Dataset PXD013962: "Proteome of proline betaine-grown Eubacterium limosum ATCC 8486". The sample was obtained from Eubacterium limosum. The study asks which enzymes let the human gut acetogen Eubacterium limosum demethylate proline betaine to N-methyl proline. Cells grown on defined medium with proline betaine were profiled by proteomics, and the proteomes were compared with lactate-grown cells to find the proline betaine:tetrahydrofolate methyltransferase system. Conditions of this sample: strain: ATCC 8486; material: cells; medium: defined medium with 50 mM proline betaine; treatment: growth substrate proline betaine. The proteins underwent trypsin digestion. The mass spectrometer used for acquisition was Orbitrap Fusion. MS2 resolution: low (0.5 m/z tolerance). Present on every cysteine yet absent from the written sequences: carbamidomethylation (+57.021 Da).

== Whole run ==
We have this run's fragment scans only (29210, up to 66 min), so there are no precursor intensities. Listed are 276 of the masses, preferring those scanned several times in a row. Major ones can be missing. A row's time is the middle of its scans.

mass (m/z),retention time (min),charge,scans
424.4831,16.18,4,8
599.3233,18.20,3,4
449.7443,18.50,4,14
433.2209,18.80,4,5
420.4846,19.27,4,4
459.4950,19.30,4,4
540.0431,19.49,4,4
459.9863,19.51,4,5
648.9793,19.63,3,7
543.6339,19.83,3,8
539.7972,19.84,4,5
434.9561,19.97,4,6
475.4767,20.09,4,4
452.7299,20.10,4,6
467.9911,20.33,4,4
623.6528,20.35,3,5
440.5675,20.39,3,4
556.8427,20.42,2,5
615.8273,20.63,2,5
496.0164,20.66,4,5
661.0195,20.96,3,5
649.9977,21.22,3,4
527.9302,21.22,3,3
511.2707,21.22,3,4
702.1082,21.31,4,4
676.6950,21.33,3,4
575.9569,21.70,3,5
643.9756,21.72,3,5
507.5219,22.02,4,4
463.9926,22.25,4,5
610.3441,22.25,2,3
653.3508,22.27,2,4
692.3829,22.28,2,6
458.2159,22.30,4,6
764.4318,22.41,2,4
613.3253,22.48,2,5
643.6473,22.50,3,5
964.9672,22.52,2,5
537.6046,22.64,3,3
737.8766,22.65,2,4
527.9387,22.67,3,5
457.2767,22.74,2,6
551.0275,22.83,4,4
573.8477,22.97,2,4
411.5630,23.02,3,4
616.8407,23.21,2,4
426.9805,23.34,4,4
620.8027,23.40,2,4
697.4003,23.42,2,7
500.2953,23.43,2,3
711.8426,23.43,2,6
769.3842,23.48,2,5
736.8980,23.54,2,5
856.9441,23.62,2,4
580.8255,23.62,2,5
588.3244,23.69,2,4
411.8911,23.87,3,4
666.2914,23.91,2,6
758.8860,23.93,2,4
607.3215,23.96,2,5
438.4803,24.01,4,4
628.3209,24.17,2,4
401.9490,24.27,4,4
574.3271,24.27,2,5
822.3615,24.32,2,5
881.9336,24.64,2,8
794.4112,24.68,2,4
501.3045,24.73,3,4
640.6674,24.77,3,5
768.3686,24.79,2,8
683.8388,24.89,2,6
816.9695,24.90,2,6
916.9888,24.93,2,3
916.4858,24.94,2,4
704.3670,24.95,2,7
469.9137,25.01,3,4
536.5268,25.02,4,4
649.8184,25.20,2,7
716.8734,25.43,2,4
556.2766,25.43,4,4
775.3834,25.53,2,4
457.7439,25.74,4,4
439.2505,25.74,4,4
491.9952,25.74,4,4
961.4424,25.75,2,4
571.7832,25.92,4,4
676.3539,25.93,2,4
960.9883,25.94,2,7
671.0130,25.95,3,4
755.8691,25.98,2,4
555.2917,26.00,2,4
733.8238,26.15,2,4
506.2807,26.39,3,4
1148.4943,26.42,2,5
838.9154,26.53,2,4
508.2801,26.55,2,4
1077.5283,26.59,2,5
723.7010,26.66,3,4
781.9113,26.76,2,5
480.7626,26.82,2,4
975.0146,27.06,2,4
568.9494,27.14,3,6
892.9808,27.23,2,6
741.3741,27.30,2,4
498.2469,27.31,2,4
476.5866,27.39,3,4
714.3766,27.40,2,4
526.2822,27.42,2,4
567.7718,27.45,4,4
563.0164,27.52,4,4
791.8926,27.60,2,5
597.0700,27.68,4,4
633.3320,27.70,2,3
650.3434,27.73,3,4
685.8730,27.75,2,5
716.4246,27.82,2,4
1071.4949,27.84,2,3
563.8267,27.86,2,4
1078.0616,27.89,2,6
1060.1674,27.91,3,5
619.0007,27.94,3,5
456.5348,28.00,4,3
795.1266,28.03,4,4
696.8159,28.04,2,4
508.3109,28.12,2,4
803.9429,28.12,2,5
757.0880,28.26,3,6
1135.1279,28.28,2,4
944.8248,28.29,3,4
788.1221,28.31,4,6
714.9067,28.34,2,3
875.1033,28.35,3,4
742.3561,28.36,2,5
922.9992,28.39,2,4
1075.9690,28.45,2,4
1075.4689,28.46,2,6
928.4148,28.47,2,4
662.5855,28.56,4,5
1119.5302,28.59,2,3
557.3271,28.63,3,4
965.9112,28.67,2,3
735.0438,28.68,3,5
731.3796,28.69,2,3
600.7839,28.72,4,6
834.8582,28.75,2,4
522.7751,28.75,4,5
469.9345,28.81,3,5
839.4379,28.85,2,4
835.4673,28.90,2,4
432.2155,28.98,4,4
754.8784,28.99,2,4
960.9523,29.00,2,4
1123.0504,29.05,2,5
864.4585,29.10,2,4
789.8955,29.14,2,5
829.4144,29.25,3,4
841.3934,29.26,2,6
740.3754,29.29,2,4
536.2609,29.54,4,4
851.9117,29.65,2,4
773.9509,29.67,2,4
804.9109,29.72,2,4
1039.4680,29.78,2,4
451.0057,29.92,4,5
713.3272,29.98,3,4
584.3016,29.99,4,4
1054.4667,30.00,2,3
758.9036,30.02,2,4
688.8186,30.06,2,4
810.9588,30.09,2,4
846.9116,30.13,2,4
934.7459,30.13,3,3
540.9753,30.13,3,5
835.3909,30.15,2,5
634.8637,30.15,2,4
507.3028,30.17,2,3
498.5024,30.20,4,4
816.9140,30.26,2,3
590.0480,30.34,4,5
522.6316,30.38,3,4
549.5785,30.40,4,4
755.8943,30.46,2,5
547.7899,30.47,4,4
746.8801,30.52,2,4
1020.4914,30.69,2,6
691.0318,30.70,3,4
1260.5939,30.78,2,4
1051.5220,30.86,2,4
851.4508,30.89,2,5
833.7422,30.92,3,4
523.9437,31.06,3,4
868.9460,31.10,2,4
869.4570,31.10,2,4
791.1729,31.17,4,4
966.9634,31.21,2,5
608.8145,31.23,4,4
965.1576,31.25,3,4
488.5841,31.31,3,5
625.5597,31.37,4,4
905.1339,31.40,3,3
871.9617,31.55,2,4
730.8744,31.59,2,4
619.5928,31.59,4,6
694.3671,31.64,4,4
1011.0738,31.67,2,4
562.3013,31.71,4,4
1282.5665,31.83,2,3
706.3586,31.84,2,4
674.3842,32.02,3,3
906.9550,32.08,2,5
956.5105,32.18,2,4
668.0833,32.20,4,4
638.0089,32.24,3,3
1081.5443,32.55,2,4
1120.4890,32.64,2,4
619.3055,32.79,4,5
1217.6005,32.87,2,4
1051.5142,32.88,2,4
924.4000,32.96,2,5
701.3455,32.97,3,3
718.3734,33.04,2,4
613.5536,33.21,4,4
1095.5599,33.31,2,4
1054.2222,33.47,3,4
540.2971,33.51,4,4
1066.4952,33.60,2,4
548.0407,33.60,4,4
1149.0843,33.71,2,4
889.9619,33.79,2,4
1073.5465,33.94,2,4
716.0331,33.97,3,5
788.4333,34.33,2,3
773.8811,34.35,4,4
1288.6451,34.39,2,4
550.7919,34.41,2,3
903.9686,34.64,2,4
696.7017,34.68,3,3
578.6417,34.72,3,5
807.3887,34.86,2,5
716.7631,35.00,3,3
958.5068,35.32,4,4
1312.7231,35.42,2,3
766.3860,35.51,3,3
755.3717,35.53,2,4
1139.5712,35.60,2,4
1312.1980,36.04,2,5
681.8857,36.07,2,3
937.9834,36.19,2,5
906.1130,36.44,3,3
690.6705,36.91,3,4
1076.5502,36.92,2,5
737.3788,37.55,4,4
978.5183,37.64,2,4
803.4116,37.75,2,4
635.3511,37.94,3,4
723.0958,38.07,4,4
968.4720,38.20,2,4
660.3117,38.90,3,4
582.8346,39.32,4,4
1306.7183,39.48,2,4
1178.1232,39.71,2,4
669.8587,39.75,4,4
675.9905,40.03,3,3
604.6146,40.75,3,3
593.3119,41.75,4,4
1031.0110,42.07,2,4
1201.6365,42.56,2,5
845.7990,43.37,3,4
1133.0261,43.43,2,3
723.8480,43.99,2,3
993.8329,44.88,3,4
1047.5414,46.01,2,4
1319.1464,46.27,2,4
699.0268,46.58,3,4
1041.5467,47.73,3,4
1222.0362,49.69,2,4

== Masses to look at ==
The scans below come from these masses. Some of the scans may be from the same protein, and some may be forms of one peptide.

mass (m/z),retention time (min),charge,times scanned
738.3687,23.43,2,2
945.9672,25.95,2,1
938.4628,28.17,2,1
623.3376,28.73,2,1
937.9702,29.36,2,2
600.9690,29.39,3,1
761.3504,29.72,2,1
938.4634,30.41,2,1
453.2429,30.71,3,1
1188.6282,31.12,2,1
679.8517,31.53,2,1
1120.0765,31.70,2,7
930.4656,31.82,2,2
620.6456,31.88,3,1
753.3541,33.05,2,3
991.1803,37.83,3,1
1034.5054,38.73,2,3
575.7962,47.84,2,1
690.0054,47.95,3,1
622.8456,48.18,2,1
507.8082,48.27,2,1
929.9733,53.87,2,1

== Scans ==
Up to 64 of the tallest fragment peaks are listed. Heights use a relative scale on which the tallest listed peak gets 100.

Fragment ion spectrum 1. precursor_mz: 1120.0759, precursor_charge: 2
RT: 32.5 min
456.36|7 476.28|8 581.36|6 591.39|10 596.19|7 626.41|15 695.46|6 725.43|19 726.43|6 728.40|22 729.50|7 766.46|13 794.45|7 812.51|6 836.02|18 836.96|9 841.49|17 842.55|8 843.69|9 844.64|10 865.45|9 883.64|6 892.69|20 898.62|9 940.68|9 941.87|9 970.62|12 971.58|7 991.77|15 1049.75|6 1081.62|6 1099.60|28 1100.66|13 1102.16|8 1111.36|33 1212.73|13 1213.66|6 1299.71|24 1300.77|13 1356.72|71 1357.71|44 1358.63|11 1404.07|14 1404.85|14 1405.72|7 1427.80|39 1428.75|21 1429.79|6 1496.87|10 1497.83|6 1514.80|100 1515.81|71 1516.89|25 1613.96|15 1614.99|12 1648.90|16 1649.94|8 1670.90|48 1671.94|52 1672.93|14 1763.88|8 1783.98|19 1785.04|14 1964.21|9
Peaks accounted for: 456.36 (b5), 476.28 (y4), 591.39 (y5), 626.41 (b7), 725.43 (b8), 726.43 (b8 13C), 728.40 (y6), 729.50 (y6 13C), 794.45 (b9-H2O), 812.51 (b9), 836.02 (y16++), 841.49 (y7), 842.55 (y7 13C), 865.45 (b10-H2O), 883.64 (b10), 892.69 (y17++), 940.68 (b11), 970.62 (y8), 971.58 (y8 13C), 991.77 (y19++), 1081.62 (y9-H2O), 1099.60 (y9), 1100.66 (y9 13C), 1111.36 (prec-H2O++), 1212.73 (y10), 1213.66 (y10 13C), 1299.71 (y11), 1300.77 (y11 13C), 1356.72 (y12), 1357.71 (y12 13C), 1427.80 (y13), 1428.75 (y13 13C), 1496.87 (y14-H2O), 1514.80 (y14), 1515.81 (y14 13C), 1613.96 (y15), 1614.99 (y15 13C), 1648.90 (b17), 1649.94 (b17 13C), 1670.90 (y16), 1671.94 (y16 13C), 1763.88 (b18), 1783.98 (y17), 1785.04 (y17 13C)
Candidates:
- AADVVLGVSAGSIEELHDTVEK, 99%
From: Acetyl-CoA decarbonylase/synthase complex subunit gamma (acsC, A0AAC9W2C6)

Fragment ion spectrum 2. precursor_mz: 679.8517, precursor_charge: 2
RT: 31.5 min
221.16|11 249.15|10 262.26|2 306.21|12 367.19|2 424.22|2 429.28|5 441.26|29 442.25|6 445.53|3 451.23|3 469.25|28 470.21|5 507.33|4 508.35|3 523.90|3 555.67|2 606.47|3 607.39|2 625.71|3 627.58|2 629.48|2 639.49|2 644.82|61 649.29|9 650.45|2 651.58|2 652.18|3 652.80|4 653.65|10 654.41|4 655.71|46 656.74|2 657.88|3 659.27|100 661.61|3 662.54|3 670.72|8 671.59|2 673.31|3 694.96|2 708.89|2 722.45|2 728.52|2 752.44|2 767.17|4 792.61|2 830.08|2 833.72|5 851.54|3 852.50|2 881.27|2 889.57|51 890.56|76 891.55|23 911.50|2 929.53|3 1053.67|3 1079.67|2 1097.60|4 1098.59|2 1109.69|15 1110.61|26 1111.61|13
Peaks accounted for: 221.16 (a2), 249.15 (b2), 262.26 (y2), 306.21 (b3), 441.26 (a4), 451.23 (b4-H2O), 469.25 (b4), 470.21 (b4 13C), 508.35 (y4), 607.39 (y5), 629.48 (y11++), 752.44 (b7), 851.54 (b8), 852.50 (b8 13C), 890.56 (y8), 891.55 (y8 13C), 1053.67 (y9), 1097.60 (b10), 1098.59 (b10 13C), 1110.61 (y10), 1111.61 (y10 13C)
Candidates:
- TFGYPSVVFVN[Deamidated]K, 98%
From: Acetyl-CoA decarbonylase/synthase complex subunit gamma (acsC, A0AAC9W2C6)

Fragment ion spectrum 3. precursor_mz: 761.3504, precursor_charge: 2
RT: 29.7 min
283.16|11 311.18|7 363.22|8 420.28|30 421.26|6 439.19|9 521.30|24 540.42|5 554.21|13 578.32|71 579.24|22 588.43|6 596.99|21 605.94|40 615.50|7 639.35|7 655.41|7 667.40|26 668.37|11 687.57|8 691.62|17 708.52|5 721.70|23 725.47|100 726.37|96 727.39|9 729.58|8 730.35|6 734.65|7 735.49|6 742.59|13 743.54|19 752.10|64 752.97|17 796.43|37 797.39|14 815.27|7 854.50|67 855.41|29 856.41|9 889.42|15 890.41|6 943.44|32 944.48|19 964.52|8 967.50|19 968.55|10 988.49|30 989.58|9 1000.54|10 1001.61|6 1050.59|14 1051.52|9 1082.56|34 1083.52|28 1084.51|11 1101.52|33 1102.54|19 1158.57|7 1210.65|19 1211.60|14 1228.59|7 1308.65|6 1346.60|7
Peaks accounted for: 540.42 (y4), 615.50 (b6-H2O), 655.41 (y5), 752.10 (prec-H2O++), 889.42 (y7), 890.41 (y7 13C), 964.52 (b9-H2O), 988.49 (y8), 989.58 (y8 13C), 1101.52 (y9), 1102.54 (y9 13C), 1210.65 (b11-H2O), 1211.60 (b11-H2O 13C), 1228.59 (b11)
Candidates:
- YGSIIVM[Oxidation]SDMDFK, 95%
From: Acetyl-CoA decarbonylase/synthase complex subunit gamma (acsC, A0AAC9W2C6)

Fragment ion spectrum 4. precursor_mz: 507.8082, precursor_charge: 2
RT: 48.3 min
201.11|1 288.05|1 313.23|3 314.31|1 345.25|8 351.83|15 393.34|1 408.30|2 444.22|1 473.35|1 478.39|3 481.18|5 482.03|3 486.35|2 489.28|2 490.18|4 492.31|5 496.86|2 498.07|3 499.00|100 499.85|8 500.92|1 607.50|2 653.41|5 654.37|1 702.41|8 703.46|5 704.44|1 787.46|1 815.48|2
Peaks accounted for: 313.23 (b3), 345.25 (y3), 351.83 (y6++), 408.30 (y7++), 492.31 (y4), 499.00 (prec-H2O++), 653.41 (b6-NH3), 654.37 (b6-NH3 13C), 702.41 (y6), 703.46 (y6 13C)
Candidates:
- QALPLFGLR, 99%
From: Acetyl-CoA decarbonylase/synthase complex subunit gamma (acsC, A0AAC9W2C6)

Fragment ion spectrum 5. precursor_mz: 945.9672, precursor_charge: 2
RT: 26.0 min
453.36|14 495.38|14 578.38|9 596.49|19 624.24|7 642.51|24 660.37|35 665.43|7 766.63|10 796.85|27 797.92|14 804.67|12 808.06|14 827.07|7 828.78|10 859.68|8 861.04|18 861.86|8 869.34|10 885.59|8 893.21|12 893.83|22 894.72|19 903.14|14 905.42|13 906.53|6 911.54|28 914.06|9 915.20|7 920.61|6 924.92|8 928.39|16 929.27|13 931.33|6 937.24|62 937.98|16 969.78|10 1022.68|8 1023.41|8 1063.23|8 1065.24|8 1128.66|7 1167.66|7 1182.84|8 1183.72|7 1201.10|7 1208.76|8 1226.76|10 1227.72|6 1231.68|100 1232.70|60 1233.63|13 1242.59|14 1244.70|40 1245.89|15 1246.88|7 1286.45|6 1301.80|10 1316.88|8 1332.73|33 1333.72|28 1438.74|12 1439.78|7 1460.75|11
Peaks accounted for: 642.51 (b7-H2O), 660.37 (b7), 804.67 (y16++), 861.04 (y17++), 937.24 (prec-H2O++), 1128.66 (b12), 1231.68 (y12), 1232.70 (y12 13C), 1332.73 (y13), 1333.72 (y13 13C), 1460.75 (y15)
Candidates:
- GILM[Oxidation]GATPANADAM[Oxidation]VEVAK, 90%
From: Acetyl-CoA decarbonylase/synthase complex subunit gamma (acsC, A0AAC9W2C6)

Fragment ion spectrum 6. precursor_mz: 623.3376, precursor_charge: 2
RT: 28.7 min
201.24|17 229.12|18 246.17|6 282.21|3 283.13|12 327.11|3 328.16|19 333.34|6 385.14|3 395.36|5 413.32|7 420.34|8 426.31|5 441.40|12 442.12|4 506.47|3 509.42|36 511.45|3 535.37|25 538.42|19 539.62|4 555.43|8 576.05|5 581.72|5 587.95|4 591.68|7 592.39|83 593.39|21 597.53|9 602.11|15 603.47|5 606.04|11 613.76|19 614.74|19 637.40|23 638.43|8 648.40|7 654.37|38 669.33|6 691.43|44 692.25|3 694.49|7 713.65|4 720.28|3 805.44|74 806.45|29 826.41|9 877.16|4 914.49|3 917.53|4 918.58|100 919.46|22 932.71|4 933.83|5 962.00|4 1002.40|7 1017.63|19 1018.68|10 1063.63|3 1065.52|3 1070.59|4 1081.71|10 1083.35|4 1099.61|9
Peaks accounted for: 201.24 (a2), 229.12 (b2), 246.17 (y2), 328.16 (b3), 333.34 (y3), 413.32 (a4), 420.34 (y4), 441.40 (b4), 509.42 (y10++), 535.37 (y5), 538.42 (b5-NH3), 555.43 (b5), 592.39 (y6), 593.39 (y6 13C), 637.40 (b6-NH3), 638.43 (b6-NH3 13C), 654.37 (b6), 691.43 (y7), 692.25 (y7 13C), 694.49 (b7-NH3), 805.44 (y8), 806.45 (y8 13C), 826.41 (b8), 918.58 (y9), 919.46 (y9 13C), 1017.63 (y10), 1018.68 (y10 13C), 1081.71 (b11-H2O), 1099.61 (b11)
Candidates:
- N[Deamidated]LVLNVGDSSVK, 98%
From: Acetyl-CoA decarbonylase/synthase complex subunit gamma (acsC, A0AAC9W2C6)

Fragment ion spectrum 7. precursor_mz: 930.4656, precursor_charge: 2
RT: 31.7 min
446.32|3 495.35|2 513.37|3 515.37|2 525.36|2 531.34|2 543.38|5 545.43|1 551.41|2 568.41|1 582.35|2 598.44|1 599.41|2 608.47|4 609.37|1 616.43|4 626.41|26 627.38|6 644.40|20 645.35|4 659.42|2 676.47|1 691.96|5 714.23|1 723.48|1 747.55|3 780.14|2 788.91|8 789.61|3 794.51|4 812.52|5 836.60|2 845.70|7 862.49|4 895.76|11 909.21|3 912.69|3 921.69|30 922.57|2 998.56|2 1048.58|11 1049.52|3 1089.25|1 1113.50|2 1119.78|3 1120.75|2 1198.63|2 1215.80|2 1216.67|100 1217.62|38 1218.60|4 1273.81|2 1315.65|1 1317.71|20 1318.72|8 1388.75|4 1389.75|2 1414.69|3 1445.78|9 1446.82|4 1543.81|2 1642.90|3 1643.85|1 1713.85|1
Peaks accounted for: 446.32 (y4), 515.37 (a6), 525.36 (b6-H2O), 543.38 (b6), 545.43 (y5), 616.43 (a7), 626.41 (b7-H2O), 644.40 (b7), 645.35 (b7 13C), 676.47 (y6), 723.48 (b8-H2O), 747.55 (y7), 788.91 (y16++), 794.51 (b9-H2O), 812.52 (b9), 845.70 (y17++), 862.49 (y8), 921.69 (prec-H2O++), 998.56 (b11), 1048.58 (y10), 1049.52 (y10 13C), 1216.67 (y12), 1217.62 (y12 13C), 1315.65 (b14), 1317.71 (y13), 1318.72 (y13 13C), 1388.75 (y14), 1389.75 (y14 13C), 1414.69 (b15), 1445.78 (y15), 1446.82 (y15 13C), 1543.81 (b16), 1642.90 (b17), 1643.85 (b17 13C), 1713.85 (b18)
Candidates:
- GILMGATPAN[Deamidated]ADAMVEVAK, 95%
From: Acetyl-CoA decarbonylase/synthase complex subunit gamma (acsC, A0AAC9W2C6)

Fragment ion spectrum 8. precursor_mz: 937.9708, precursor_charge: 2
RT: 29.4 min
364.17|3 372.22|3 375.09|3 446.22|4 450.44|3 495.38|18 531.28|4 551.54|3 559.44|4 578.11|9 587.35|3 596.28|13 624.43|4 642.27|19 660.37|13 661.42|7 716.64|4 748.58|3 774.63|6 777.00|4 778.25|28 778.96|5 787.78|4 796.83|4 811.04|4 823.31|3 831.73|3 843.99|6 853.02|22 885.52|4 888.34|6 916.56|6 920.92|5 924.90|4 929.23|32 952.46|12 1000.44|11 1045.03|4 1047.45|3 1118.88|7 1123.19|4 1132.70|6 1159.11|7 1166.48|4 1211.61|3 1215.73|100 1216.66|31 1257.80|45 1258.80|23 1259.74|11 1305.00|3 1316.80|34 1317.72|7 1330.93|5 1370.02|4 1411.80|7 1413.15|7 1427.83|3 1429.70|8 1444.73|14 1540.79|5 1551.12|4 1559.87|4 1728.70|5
Compared with scan 5, the neutral mass is about 15.99 Da lighter. Shared peaks include scan 5's b7. Moved by the same mass, divided by the ion's charge: that scan's y12 to 1215.73, y13 to 1316.80, y15 to 1444.73, y17++ to 853.02.
Peaks accounted for: 446.22 (y4), 531.28 (a6), 559.44 (b6), 642.27 (b7-H2O), 660.37 (b7), 661.42 (b7 13C), 853.02 (y17++), 916.56 (y9-NH3), 929.23 (prec-H2O++), 1047.45 (y10), 1215.73 (y12), 1216.66 (y12 13C), 1316.80 (y13), 1317.72 (y13 13C), 1411.80 (b15-H2O), 1427.83 (y15-NH3), 1429.70 (b15), 1444.73 (y15), 1540.79 (b16-H2O), 1728.70 (b18)
Candidates:
- GILM[Oxidation]GATPANADAMVEVAK, 99%
From: Acetyl-CoA decarbonylase/synthase complex subunit gamma (acsC, A0AAC9W2C6)

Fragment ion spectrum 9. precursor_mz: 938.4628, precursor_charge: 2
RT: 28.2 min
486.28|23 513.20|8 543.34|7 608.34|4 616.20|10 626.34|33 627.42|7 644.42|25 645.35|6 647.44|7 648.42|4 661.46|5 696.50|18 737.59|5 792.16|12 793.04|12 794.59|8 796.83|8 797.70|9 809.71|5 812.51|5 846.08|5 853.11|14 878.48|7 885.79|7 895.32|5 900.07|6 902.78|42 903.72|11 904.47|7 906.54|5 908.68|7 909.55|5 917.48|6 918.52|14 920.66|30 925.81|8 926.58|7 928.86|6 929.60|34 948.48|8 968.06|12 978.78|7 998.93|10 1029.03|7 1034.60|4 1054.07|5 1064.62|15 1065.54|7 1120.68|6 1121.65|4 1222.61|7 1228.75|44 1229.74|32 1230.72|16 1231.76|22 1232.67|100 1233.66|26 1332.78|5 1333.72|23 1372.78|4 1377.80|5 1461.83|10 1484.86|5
Compared with scan 7, the neutral mass is about 15.99 Da heavier. Recurring here: that scan's b6, b7 and b9. Moved by the same mass: scan 7's y8 to 878.48, y10 to 1064.62, y12 to 1232.67, y13 to 1333.72, y15 to 1461.83.
Peaks accounted for: 543.34 (b6), 626.34 (b7-H2O), 644.42 (b7), 645.35 (b7 13C), 794.59 (b9-H2O), 796.83 (y16++), 812.51 (b9), 878.48 (y8), 929.60 (prec-H2O++), 1064.62 (y10), 1065.54 (y10 13C), 1232.67 (y12), 1233.66 (y12 13C), 1333.72 (y13), 1461.83 (y15)
Candidates:
- GILMGATPAN[Deamidated]ADAM[Oxidation]VEVAK, 80%
- anything else, 20%
From: Acetyl-CoA decarbonylase/synthase complex subunit gamma (acsC, A0AAC9W2C6), if the peptide is right

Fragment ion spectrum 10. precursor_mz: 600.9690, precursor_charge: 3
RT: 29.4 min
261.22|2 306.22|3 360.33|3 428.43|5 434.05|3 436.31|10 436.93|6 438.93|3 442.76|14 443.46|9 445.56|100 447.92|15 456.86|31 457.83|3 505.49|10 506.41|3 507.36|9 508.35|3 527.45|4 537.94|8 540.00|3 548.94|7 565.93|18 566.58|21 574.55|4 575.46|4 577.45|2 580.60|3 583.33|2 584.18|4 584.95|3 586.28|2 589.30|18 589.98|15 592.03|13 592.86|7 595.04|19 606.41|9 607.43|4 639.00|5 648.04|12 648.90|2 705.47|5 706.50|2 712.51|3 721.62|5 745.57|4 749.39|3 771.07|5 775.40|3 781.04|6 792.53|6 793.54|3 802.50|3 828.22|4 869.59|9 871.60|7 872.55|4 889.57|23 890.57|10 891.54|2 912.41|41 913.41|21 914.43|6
Peaks accounted for: 261.22 (y2), 360.33 (y3), 436.31 (y8-H2O++), 445.56 (y8++), 447.92 (b8-H2O++), 456.86 (b8++), 505.49 (b9++ or y13+++), 507.36 (y4), 508.35 (y4 13C), 589.30 (y5-NH3 or b11-H2O++), 595.04 (prec-H2O+++), 606.41 (y5), 607.43 (y5 13C), 648.04 (b12++), 705.47 (y6), 706.50 (y6 13C), 749.39 (b7), 771.07 (b14++), 792.53 (y7), 793.54 (y7 13C), 889.57 (y8), 890.57 (y8 13C), 912.41 (b8), 913.41 (b8 13C)
Candidates:
- GDDRTFGYPSVVFVNK, 99%
From: Acetyl-CoA decarbonylase/synthase complex subunit gamma (acsC, A0AAC9W2C6)

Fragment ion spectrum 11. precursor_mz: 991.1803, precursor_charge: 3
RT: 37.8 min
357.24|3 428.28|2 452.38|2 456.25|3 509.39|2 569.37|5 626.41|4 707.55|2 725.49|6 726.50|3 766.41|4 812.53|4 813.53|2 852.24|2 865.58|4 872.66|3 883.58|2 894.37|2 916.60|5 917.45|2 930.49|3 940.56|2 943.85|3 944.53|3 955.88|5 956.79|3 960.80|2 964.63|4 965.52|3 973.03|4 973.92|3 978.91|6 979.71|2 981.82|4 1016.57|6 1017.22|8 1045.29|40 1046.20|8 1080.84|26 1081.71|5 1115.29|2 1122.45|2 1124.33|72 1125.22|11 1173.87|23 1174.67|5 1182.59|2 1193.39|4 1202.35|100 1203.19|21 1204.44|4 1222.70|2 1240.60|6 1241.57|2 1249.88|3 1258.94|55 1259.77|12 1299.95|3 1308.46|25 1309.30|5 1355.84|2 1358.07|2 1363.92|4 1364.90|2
Against scan 1, this peptide measures about 732.38 Da heavier. Recurring here: that scan's b5, b8, b9 and b11. Shifted by that mass, divided by the ion's charge: scan 1's y16++ to 1202.35 (y23++ here), y17++ to 1258.94 (y24++ here).
Peaks accounted for: 357.24 (b4), 456.25 (b5), 569.37 (b6), 725.49 (b8), 726.50 (b8 13C), 812.53 (b9), 813.53 (b9 13C), 916.60 (y16++), 940.56 (b11), 973.03 (y17++), 1016.57 (y18++), 1045.29 (y19++), 1080.84 (y20++), 1124.33 (y21++), 1173.87 (y22++), 1202.35 (y23++), 1258.94 (y24++), 1308.46 (y25++)
Candidates:
- AADVVLGVSAGSIEELHDTVEKIEAAGYK, 90%
From: Acetyl-CoA decarbonylase/synthase complex subunit gamma (acsC, A0AAC9W2C6)

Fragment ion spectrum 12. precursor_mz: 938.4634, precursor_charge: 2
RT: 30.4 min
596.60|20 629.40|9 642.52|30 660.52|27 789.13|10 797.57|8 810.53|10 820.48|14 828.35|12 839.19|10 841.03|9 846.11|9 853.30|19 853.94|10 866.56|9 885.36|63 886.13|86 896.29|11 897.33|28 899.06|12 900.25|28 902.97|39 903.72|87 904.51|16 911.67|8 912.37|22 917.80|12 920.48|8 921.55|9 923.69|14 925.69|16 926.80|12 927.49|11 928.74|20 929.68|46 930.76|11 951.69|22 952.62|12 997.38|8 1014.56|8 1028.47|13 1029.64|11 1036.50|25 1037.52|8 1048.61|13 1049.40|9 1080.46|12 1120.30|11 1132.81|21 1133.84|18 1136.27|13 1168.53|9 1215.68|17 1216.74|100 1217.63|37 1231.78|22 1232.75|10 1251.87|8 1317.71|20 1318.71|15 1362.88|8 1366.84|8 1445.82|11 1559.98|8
Against scan 5, the neutral mass is about 15.01 Da lighter. The peaks in common include scan 5's b7. Moved by the same mass: scan 5's y12 to 1216.74, y13 to 1317.71, y15 to 1445.82.
Peaks accounted for: 642.52 (b7-H2O), 660.52 (b7), 810.53 (b9-H2O), 828.35 (b9), 925.69 (b10-H2O), 926.80 (b10-H2O 13C), 929.68 (prec-H2O++), 1014.56 (b11), 1048.61 (y10), 1216.74 (y12), 1217.63 (y12 13C), 1317.71 (y13), 1318.71 (y13 13C), 1445.82 (y15), 1559.98 (b16)
Candidates:
- GILM[Oxidation]GATPAN[Deamidated]ADAMVEVAK, 60%
- anything else, 40%
From: Acetyl-CoA decarbonylase/synthase complex subunit gamma (acsC, A0AAC9W2C6), if the peptide is right

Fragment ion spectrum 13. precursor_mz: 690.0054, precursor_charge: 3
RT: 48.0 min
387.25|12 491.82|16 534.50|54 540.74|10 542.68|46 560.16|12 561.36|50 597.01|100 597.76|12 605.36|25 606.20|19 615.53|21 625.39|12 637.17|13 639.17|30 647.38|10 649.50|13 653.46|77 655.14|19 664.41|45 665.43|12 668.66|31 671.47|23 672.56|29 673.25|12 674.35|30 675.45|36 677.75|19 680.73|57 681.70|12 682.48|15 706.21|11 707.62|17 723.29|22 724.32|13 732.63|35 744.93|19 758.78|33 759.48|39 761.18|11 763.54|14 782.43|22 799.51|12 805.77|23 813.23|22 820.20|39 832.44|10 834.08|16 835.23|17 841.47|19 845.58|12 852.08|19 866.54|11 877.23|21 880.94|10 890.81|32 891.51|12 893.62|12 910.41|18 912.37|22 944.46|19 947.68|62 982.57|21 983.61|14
Peaks accounted for: 387.25 (y3), 534.50 (y4), 561.36 (b9++), 597.01 (b10++), 605.36 (y5), 653.46 (b11++), 732.63 (b13++), 763.54 (y7), 782.43 (y14++), 841.47 (b15++), 890.81 (b16++), 947.68 (y9 or b17++)
Candidates:
- IACCEQMEVALASAFVLR, 90%
From: Acetyl-CoA decarbonylase/synthase complex subunit gamma (acsC, A0AAC9W2C6)

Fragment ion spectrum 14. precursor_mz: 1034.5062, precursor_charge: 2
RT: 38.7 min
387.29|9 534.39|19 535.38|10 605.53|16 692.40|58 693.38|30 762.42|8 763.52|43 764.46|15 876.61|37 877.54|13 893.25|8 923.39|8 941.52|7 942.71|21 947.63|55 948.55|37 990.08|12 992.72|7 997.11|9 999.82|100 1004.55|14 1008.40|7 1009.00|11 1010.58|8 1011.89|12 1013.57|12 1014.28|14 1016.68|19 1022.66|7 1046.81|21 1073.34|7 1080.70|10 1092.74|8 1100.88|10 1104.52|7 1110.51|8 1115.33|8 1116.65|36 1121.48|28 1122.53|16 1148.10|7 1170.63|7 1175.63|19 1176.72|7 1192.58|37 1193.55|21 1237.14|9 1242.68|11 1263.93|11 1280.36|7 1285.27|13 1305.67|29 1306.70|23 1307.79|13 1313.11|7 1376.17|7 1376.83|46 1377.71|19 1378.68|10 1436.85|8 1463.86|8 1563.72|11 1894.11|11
Same neutral mass as scan 13, at another charge, but 9 min earlier. The peaks in common include scan 13's y3, y4, y5 and y7.
Peaks accounted for: 387.29 (y3), 534.39 (y4), 605.53 (y5), 692.40 (y6), 693.38 (y6 13C), 762.42 (b6), 763.52 (y7), 764.46 (y7 13C), 876.61 (y8), 877.54 (y8 13C), 893.25 (b7), 942.71 (y16++), 947.63 (y9), 948.55 (y9 13C), 1004.55 (b8-H2O), 1046.81 (y10), 1104.52 (b9-NH3), 1121.48 (b9), 1122.53 (b9 13C), 1175.63 (y11 or b10-NH3), 1192.58 (b10), 1193.55 (b10 13C), 1305.67 (b11), 1376.83 (b12), 1377.71 (b12 13C), 1463.86 (b13)
Candidates:
- IACCEQMEVALASAFVLR, 99%
From: Acetyl-CoA decarbonylase/synthase complex subunit gamma (acsC, A0AAC9W2C6)

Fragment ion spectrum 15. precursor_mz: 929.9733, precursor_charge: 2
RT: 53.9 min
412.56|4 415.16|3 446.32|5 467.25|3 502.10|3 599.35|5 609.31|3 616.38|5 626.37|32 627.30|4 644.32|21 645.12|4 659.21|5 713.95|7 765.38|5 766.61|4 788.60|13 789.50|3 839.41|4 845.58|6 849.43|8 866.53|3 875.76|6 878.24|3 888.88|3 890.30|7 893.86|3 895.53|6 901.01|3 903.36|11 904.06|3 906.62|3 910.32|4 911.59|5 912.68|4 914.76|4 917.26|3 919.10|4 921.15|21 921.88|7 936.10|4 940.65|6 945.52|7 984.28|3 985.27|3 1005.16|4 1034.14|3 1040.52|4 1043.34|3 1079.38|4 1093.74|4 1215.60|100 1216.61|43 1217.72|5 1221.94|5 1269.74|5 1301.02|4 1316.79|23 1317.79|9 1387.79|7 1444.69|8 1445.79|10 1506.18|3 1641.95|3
Compared with scan 7, this peptide measures about 0.98 Da lighter. Recurring here: scan 7's b7, y4 and y16++.
Peaks accounted for: 415.16 (b4), 446.32 (y4), 467.25 (y9++), 616.38 (a7), 626.37 (b7-H2O), 644.32 (b7), 788.60 (y16++), 921.15 (prec-H2O++), 1215.60 (y12), 1216.61 (y12 13C), 1316.79 (y13), 1317.79 (y13 13C), 1387.79 (y14), 1444.69 (y15)
Candidates:
- GILMGATPANADAMVEVAK, 99%
From: Acetyl-CoA decarbonylase/synthase complex subunit gamma (acsC, A0AAC9W2C6)

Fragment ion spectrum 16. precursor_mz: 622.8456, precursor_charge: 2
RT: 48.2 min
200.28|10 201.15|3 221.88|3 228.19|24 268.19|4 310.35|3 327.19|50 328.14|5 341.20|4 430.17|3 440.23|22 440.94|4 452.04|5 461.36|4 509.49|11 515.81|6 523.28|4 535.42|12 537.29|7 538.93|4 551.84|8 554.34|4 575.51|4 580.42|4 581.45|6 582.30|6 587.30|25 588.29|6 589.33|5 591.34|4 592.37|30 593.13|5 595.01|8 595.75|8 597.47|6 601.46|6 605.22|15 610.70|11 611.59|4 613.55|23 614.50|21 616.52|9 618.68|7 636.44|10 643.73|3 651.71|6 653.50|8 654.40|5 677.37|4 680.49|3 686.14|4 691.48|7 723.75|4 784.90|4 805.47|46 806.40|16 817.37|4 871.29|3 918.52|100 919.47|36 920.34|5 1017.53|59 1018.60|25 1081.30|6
Against scan 6, the neutral mass is about 0.98 Da lighter. Recurring here: scan 6's y5, y6, y7, y8, y9, y10 and y10++.
Peaks accounted for: 200.28 (a2), 228.19 (b2), 310.35 (b3-NH3), 327.19 (b3), 440.23 (b4), 509.49 (y10++), 535.42 (y5), 537.29 (b5-NH3), 554.34 (b5), 592.37 (y6), 636.44 (b6-NH3), 653.50 (b6), 691.48 (y7), 805.47 (y8), 806.40 (y8 13C), 918.52 (y9), 919.47 (y9 13C), 1017.53 (y10), 1018.60 (y10 13C)
Candidates:
- NLVLNVGDSSVK, 99%
From: Acetyl-CoA decarbonylase/synthase complex subunit gamma (acsC, A0AAC9W2C6)

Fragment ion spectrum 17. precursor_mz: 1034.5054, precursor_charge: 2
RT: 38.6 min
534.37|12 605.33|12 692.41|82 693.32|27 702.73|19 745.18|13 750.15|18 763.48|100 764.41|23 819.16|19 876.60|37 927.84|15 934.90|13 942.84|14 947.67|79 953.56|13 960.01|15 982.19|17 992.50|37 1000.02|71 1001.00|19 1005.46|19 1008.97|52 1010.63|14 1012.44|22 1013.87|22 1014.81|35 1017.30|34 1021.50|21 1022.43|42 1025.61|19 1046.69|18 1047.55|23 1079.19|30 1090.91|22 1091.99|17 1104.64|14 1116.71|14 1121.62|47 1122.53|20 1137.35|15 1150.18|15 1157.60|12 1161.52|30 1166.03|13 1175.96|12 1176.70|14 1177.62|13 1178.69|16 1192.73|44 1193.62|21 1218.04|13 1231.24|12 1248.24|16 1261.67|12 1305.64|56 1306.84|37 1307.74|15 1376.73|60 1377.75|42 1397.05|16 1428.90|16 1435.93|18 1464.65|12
The same precursor as scan 14 and at about the same time. Recurring here: scan 14's b12, y4, y5, y6, y7, y8, y9 and y10.
Peaks accounted for: 534.37 (y4), 605.33 (y5), 692.41 (y6), 693.32 (y6 13C), 763.48 (y7), 764.41 (y7 13C), 876.60 (y8), 947.67 (y9), 1005.46 (b8-NH3), 1022.43 (b8), 1025.61 (prec-H2O++), 1046.69 (y10), 1121.62 (b9), 1122.53 (b9 13C), 1305.64 (b11), 1306.84 (y12), 1307.74 (y12 13C), 1376.73 (b12), 1377.75 (b12 13C)
Candidates:
- IACCEQMEVALASAFVLR, 99%
From: Acetyl-CoA decarbonylase/synthase complex subunit gamma (acsC, A0AAC9W2C6)

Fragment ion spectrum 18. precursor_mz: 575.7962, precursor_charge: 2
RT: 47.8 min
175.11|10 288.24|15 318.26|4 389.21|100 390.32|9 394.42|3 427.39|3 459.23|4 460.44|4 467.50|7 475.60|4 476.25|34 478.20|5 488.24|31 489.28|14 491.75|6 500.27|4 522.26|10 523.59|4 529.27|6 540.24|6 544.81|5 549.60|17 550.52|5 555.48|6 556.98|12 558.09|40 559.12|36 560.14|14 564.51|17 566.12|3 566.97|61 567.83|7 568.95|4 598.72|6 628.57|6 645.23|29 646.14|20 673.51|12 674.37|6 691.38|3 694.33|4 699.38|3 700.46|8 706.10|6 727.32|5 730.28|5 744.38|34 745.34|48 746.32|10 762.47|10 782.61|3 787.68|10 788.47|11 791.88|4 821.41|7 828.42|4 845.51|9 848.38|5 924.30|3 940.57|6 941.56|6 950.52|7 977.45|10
Peaks accounted for: 175.11 (y1), 288.24 (y2), 389.21 (y3), 390.32 (y3 13C), 394.42 (y7++), 476.25 (y8++), 478.20 (b4), 488.24 (y4), 489.28 (y4 13C), 566.97 (prec-H2O++), 645.23 (b6-H2O), 673.51 (y6), 674.37 (y6 13C), 744.38 (b7-H2O), 745.34 (b7-NH3), 746.32 (b7-NH3 13C), 762.47 (b7), 787.68 (y7), 845.51 (b8-H2O), 950.52 (y8)
Candidates:
- EAYNNAVTIR, 99%
From: Acetyl-CoA decarbonylase/synthase complex subunit gamma (acsC, A0AAC9W2C6)

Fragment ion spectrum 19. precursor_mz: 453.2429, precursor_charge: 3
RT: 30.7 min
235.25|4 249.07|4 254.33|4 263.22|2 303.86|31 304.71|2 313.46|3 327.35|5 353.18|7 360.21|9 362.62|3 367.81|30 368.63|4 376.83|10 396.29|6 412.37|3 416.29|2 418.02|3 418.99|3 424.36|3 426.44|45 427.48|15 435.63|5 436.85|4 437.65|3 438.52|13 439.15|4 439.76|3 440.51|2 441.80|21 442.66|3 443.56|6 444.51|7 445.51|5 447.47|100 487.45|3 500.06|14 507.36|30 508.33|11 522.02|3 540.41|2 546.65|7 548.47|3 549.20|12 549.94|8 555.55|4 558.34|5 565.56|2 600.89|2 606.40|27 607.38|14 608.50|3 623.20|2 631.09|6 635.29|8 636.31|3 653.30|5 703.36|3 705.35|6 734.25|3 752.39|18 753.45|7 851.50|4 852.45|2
Compared with scan 2, the neutral mass is about 0.98 Da lighter. The peaks in common include scan 2's b2, b7 and b8.
Peaks accounted for: 249.07 (b2), 303.86 (y5++), 360.21 (y3), 367.81 (b7-H2O++), 376.83 (b7++), 426.44 (b8++), 447.47 (prec-H2O+++), 500.06 (b9++), 507.36 (y4), 508.33 (y4 13C), 606.40 (y5), 607.38 (y5 13C), 653.30 (b6), 752.39 (b7), 753.45 (b7 13C), 851.50 (b8), 852.45 (b8 13C)
Candidates:
- TFGYPSVVFVNK, 99%
From: Acetyl-CoA decarbonylase/synthase complex subunit gamma (acsC, A0AAC9W2C6)

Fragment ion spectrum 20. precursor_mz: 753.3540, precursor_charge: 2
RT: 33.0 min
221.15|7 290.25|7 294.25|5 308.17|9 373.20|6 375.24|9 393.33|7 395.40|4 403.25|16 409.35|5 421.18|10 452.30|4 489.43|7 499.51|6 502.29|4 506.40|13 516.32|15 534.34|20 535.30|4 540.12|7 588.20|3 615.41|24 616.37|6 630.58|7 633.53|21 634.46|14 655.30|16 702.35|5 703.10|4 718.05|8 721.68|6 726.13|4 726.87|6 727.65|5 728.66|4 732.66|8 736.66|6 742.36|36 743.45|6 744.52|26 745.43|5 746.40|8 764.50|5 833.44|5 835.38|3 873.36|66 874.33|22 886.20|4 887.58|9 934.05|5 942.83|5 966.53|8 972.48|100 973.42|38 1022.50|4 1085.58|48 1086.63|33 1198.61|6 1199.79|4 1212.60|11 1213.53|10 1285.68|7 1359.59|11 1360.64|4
Against scan 3, the neutral mass is about 15.99 Da lighter. The peaks in common include that scan's y5. Moved by the same mass: that scan's b11 to 1212.60, y7 to 873.36, y8 to 972.48, y9 to 1085.58.
Peaks accounted for: 221.15 (b2), 290.25 (b3-H2O), 294.25 (y2), 308.17 (b3), 393.33 (a4), 403.25 (b4-H2O), 409.35 (y3), 421.18 (b4), 506.40 (a5), 516.32 (b5-H2O), 534.34 (b5), 535.30 (b5 13C), 615.41 (b6-H2O), 616.37 (b6-H2O 13C), 633.53 (b6), 655.30 (y5), 742.36 (y6), 743.45 (y6 13C), 744.52 (prec-H2O++), 746.40 (b7-H2O), 764.50 (b7), 833.44 (b8-H2O), 873.36 (y7), 874.33 (y7 13C), 966.53 (b9), 972.48 (y8), 973.42 (y8 13C), 1085.58 (y9), 1086.63 (y9 13C), 1198.61 (y10), 1199.79 (y10 13C), 1212.60 (b11), 1213.53 (b11 13C), 1285.68 (y11), 1359.59 (b12), 1360.64 (b12 13C)
Candidates:
- YGSIIVMSDMDFK, 99%
From: Acetyl-CoA decarbonylase/synthase complex subunit gamma (acsC, A0AAC9W2C6)

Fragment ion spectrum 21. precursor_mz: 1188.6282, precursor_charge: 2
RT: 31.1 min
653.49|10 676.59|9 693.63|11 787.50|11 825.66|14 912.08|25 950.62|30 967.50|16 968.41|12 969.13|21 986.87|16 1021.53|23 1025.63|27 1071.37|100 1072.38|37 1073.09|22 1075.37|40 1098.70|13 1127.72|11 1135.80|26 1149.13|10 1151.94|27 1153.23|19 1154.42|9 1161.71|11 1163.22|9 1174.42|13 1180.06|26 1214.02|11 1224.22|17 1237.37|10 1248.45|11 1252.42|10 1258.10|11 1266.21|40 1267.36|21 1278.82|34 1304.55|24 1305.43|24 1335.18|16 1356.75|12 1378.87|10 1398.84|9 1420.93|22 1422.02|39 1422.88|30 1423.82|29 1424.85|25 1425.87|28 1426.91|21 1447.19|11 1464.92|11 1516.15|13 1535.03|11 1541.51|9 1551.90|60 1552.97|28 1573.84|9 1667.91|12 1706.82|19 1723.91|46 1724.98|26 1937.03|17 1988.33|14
Relative to scan 16, the neutral mass is about 1131.57 Da heavier. The peaks in common include that scan's b6. Shifted by that mass, divided by the ion's charge: scan 16's y6 to 1723.91 (y16 here), y8 to 1937.03 (y18 here), y10++ to 1075.37 (y20++ here).
Peaks accounted for: 653.49 (b6), 693.63 (b7-NH3), 787.50 (y7), 825.66 (b8), 912.08 (y17++), 950.62 (y8), 969.13 (y18++), 1021.53 (y9), 1025.63 (y19++), 1075.37 (y20++), 1098.70 (b11), 1278.82 (y11), 1464.92 (y13), 1551.90 (y14), 1552.97 (y14 13C), 1706.82 (y16-NH3), 1723.91 (y16), 1724.98 (y16 13C), 1937.03 (y18)
Candidates:
- NLVLNVGDSSVKEAYNNAVTIR, 99%
From: Acetyl-CoA decarbonylase/synthase complex subunit gamma (acsC, A0AAC9W2C6)

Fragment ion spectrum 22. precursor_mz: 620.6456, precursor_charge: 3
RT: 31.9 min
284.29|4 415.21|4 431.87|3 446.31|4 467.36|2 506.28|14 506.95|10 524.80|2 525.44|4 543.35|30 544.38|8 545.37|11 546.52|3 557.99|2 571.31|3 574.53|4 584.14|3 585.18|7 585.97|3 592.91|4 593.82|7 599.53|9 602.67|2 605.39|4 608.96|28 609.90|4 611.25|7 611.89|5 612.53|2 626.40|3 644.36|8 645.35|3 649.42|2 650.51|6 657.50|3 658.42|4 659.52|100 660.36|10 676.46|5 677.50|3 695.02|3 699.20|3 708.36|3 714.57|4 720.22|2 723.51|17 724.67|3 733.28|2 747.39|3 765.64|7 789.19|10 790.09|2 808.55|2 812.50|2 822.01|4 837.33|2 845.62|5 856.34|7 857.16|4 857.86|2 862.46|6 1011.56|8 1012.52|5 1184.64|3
The same neutral mass as scan 7, in a different charge state and at about the same time. The peaks in common include scan 7's b7, b9, y4, y5, y6, y7, y8 and y16++.
Peaks accounted for: 284.29 (b3), 415.21 (b4), 446.31 (y4), 467.36 (y9++), 524.80 (y10++), 543.35 (b6), 544.38 (b6 13C), 545.37 (y5), 546.52 (y5 13C), 592.91 (b13++), 608.96 (y12++), 626.40 (b7-H2O), 644.36 (b7), 645.35 (b7 13C), 659.52 (y13++), 676.46 (y6), 695.02 (y14++), 723.51 (y15++ or b8-H2O), 747.39 (y7), 789.19 (y16++), 812.50 (b9), 822.01 (b17++), 862.46 (y8), 1184.64 (b13)
Candidates:
- GILMGATPAN[Deamidated]ADAMVEVAK, 98%
From: Acetyl-CoA decarbonylase/synthase complex subunit gamma (acsC, A0AAC9W2C6)

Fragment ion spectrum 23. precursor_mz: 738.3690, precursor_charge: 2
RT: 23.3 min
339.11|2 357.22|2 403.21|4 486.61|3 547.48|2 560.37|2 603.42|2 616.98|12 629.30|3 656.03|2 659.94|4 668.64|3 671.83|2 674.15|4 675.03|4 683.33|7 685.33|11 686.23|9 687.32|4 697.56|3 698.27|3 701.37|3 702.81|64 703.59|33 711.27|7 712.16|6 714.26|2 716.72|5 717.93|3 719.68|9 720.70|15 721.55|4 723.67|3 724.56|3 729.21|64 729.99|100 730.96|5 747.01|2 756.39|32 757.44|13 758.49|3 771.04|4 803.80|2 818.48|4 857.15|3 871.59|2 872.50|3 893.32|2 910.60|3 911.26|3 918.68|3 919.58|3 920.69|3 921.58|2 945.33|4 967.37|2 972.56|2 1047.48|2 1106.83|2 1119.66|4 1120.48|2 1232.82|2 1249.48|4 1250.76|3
Peaks accounted for: 339.11 (b3-H2O), 357.22 (b3), 403.21 (y3), 616.98 (y10++), 729.21 (prec-H2O++), 756.39 (y6), 757.44 (y6 13C), 871.59 (y7), 945.33 (b8), 972.56 (y8), 1119.66 (y9), 1120.48 (y9 13C)
Candidates:
- QN[Deamidated]IFTDPQKPMR, 70%
- Q[Deamidated]NIFTDPQKPMR, 30%
These differ only in where the modification sits.
From: Acetyl-CoA decarbonylase/synthase complex subunit gamma (acsC, A0AAC9W2C6)

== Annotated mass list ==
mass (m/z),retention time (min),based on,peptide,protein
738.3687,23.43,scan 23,QN[Deamidated]IFTDPQKPMR (site uncertain),acsC
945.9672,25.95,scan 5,GILM[Oxidation]GATPANADAM[Oxidation]VEVAK,acsC
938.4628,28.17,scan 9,GILMGATPAN[Deamidated]ADAM[Oxidation]VEVAK (uncertain),"acsC, if the peptide is right"
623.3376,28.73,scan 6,N[Deamidated]LVLNVGDSSVK,acsC
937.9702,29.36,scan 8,GILM[Oxidation]GATPANADAMVEVAK,acsC
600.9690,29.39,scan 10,GDDRTFGYPSVVFVNK,acsC
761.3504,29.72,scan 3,YGSIIVM[Oxidation]SDMDFK,acsC
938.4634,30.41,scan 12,GILM[Oxidation]GATPAN[Deamidated]ADAMVEVAK (uncertain),"acsC, if the peptide is right"
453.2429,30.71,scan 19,TFGYPSVVFVNK,acsC
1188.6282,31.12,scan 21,NLVLNVGDSSVKEAYNNAVTIR,acsC
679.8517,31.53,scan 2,TFGYPSVVFVN[Deamidated]K,acsC
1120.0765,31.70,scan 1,AADVVLGVSAGSIEELHDTVEK,acsC
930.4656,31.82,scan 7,GILMGATPAN[Deamidated]ADAMVEVAK,acsC
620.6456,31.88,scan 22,GILMGATPAN[Deamidated]ADAMVEVAK,acsC
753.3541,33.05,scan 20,YGSIIVMSDMDFK,acsC
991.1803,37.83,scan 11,AADVVLGVSAGSIEELHDTVEKIEAAGYK,acsC
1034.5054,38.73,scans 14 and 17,IACCEQMEVALASAFVLR,acsC
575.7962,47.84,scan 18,EAYNNAVTIR,acsC
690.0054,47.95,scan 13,IACCEQMEVALASAFVLR,acsC
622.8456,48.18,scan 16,NLVLNVGDSSVK,acsC
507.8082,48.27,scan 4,QALPLFGLR,acsC
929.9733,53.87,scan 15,GILMGATPANADAMVEVAK,acsC

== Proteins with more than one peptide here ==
- Scans 1, 2, 3, 4, 5, 6, 7, 8, 10, 11, 13, 14, 15, 16, 17, 18, 19, 20, 21, 22 and 23: 12 peptides of Acetyl-CoA decarbonylase/synthase complex subunit gamma (acsC, A0AAC9W2C6). These scans cover residues 178-247 and 253-320 of its 448 residues. Scans 9 and 12 may belong here too.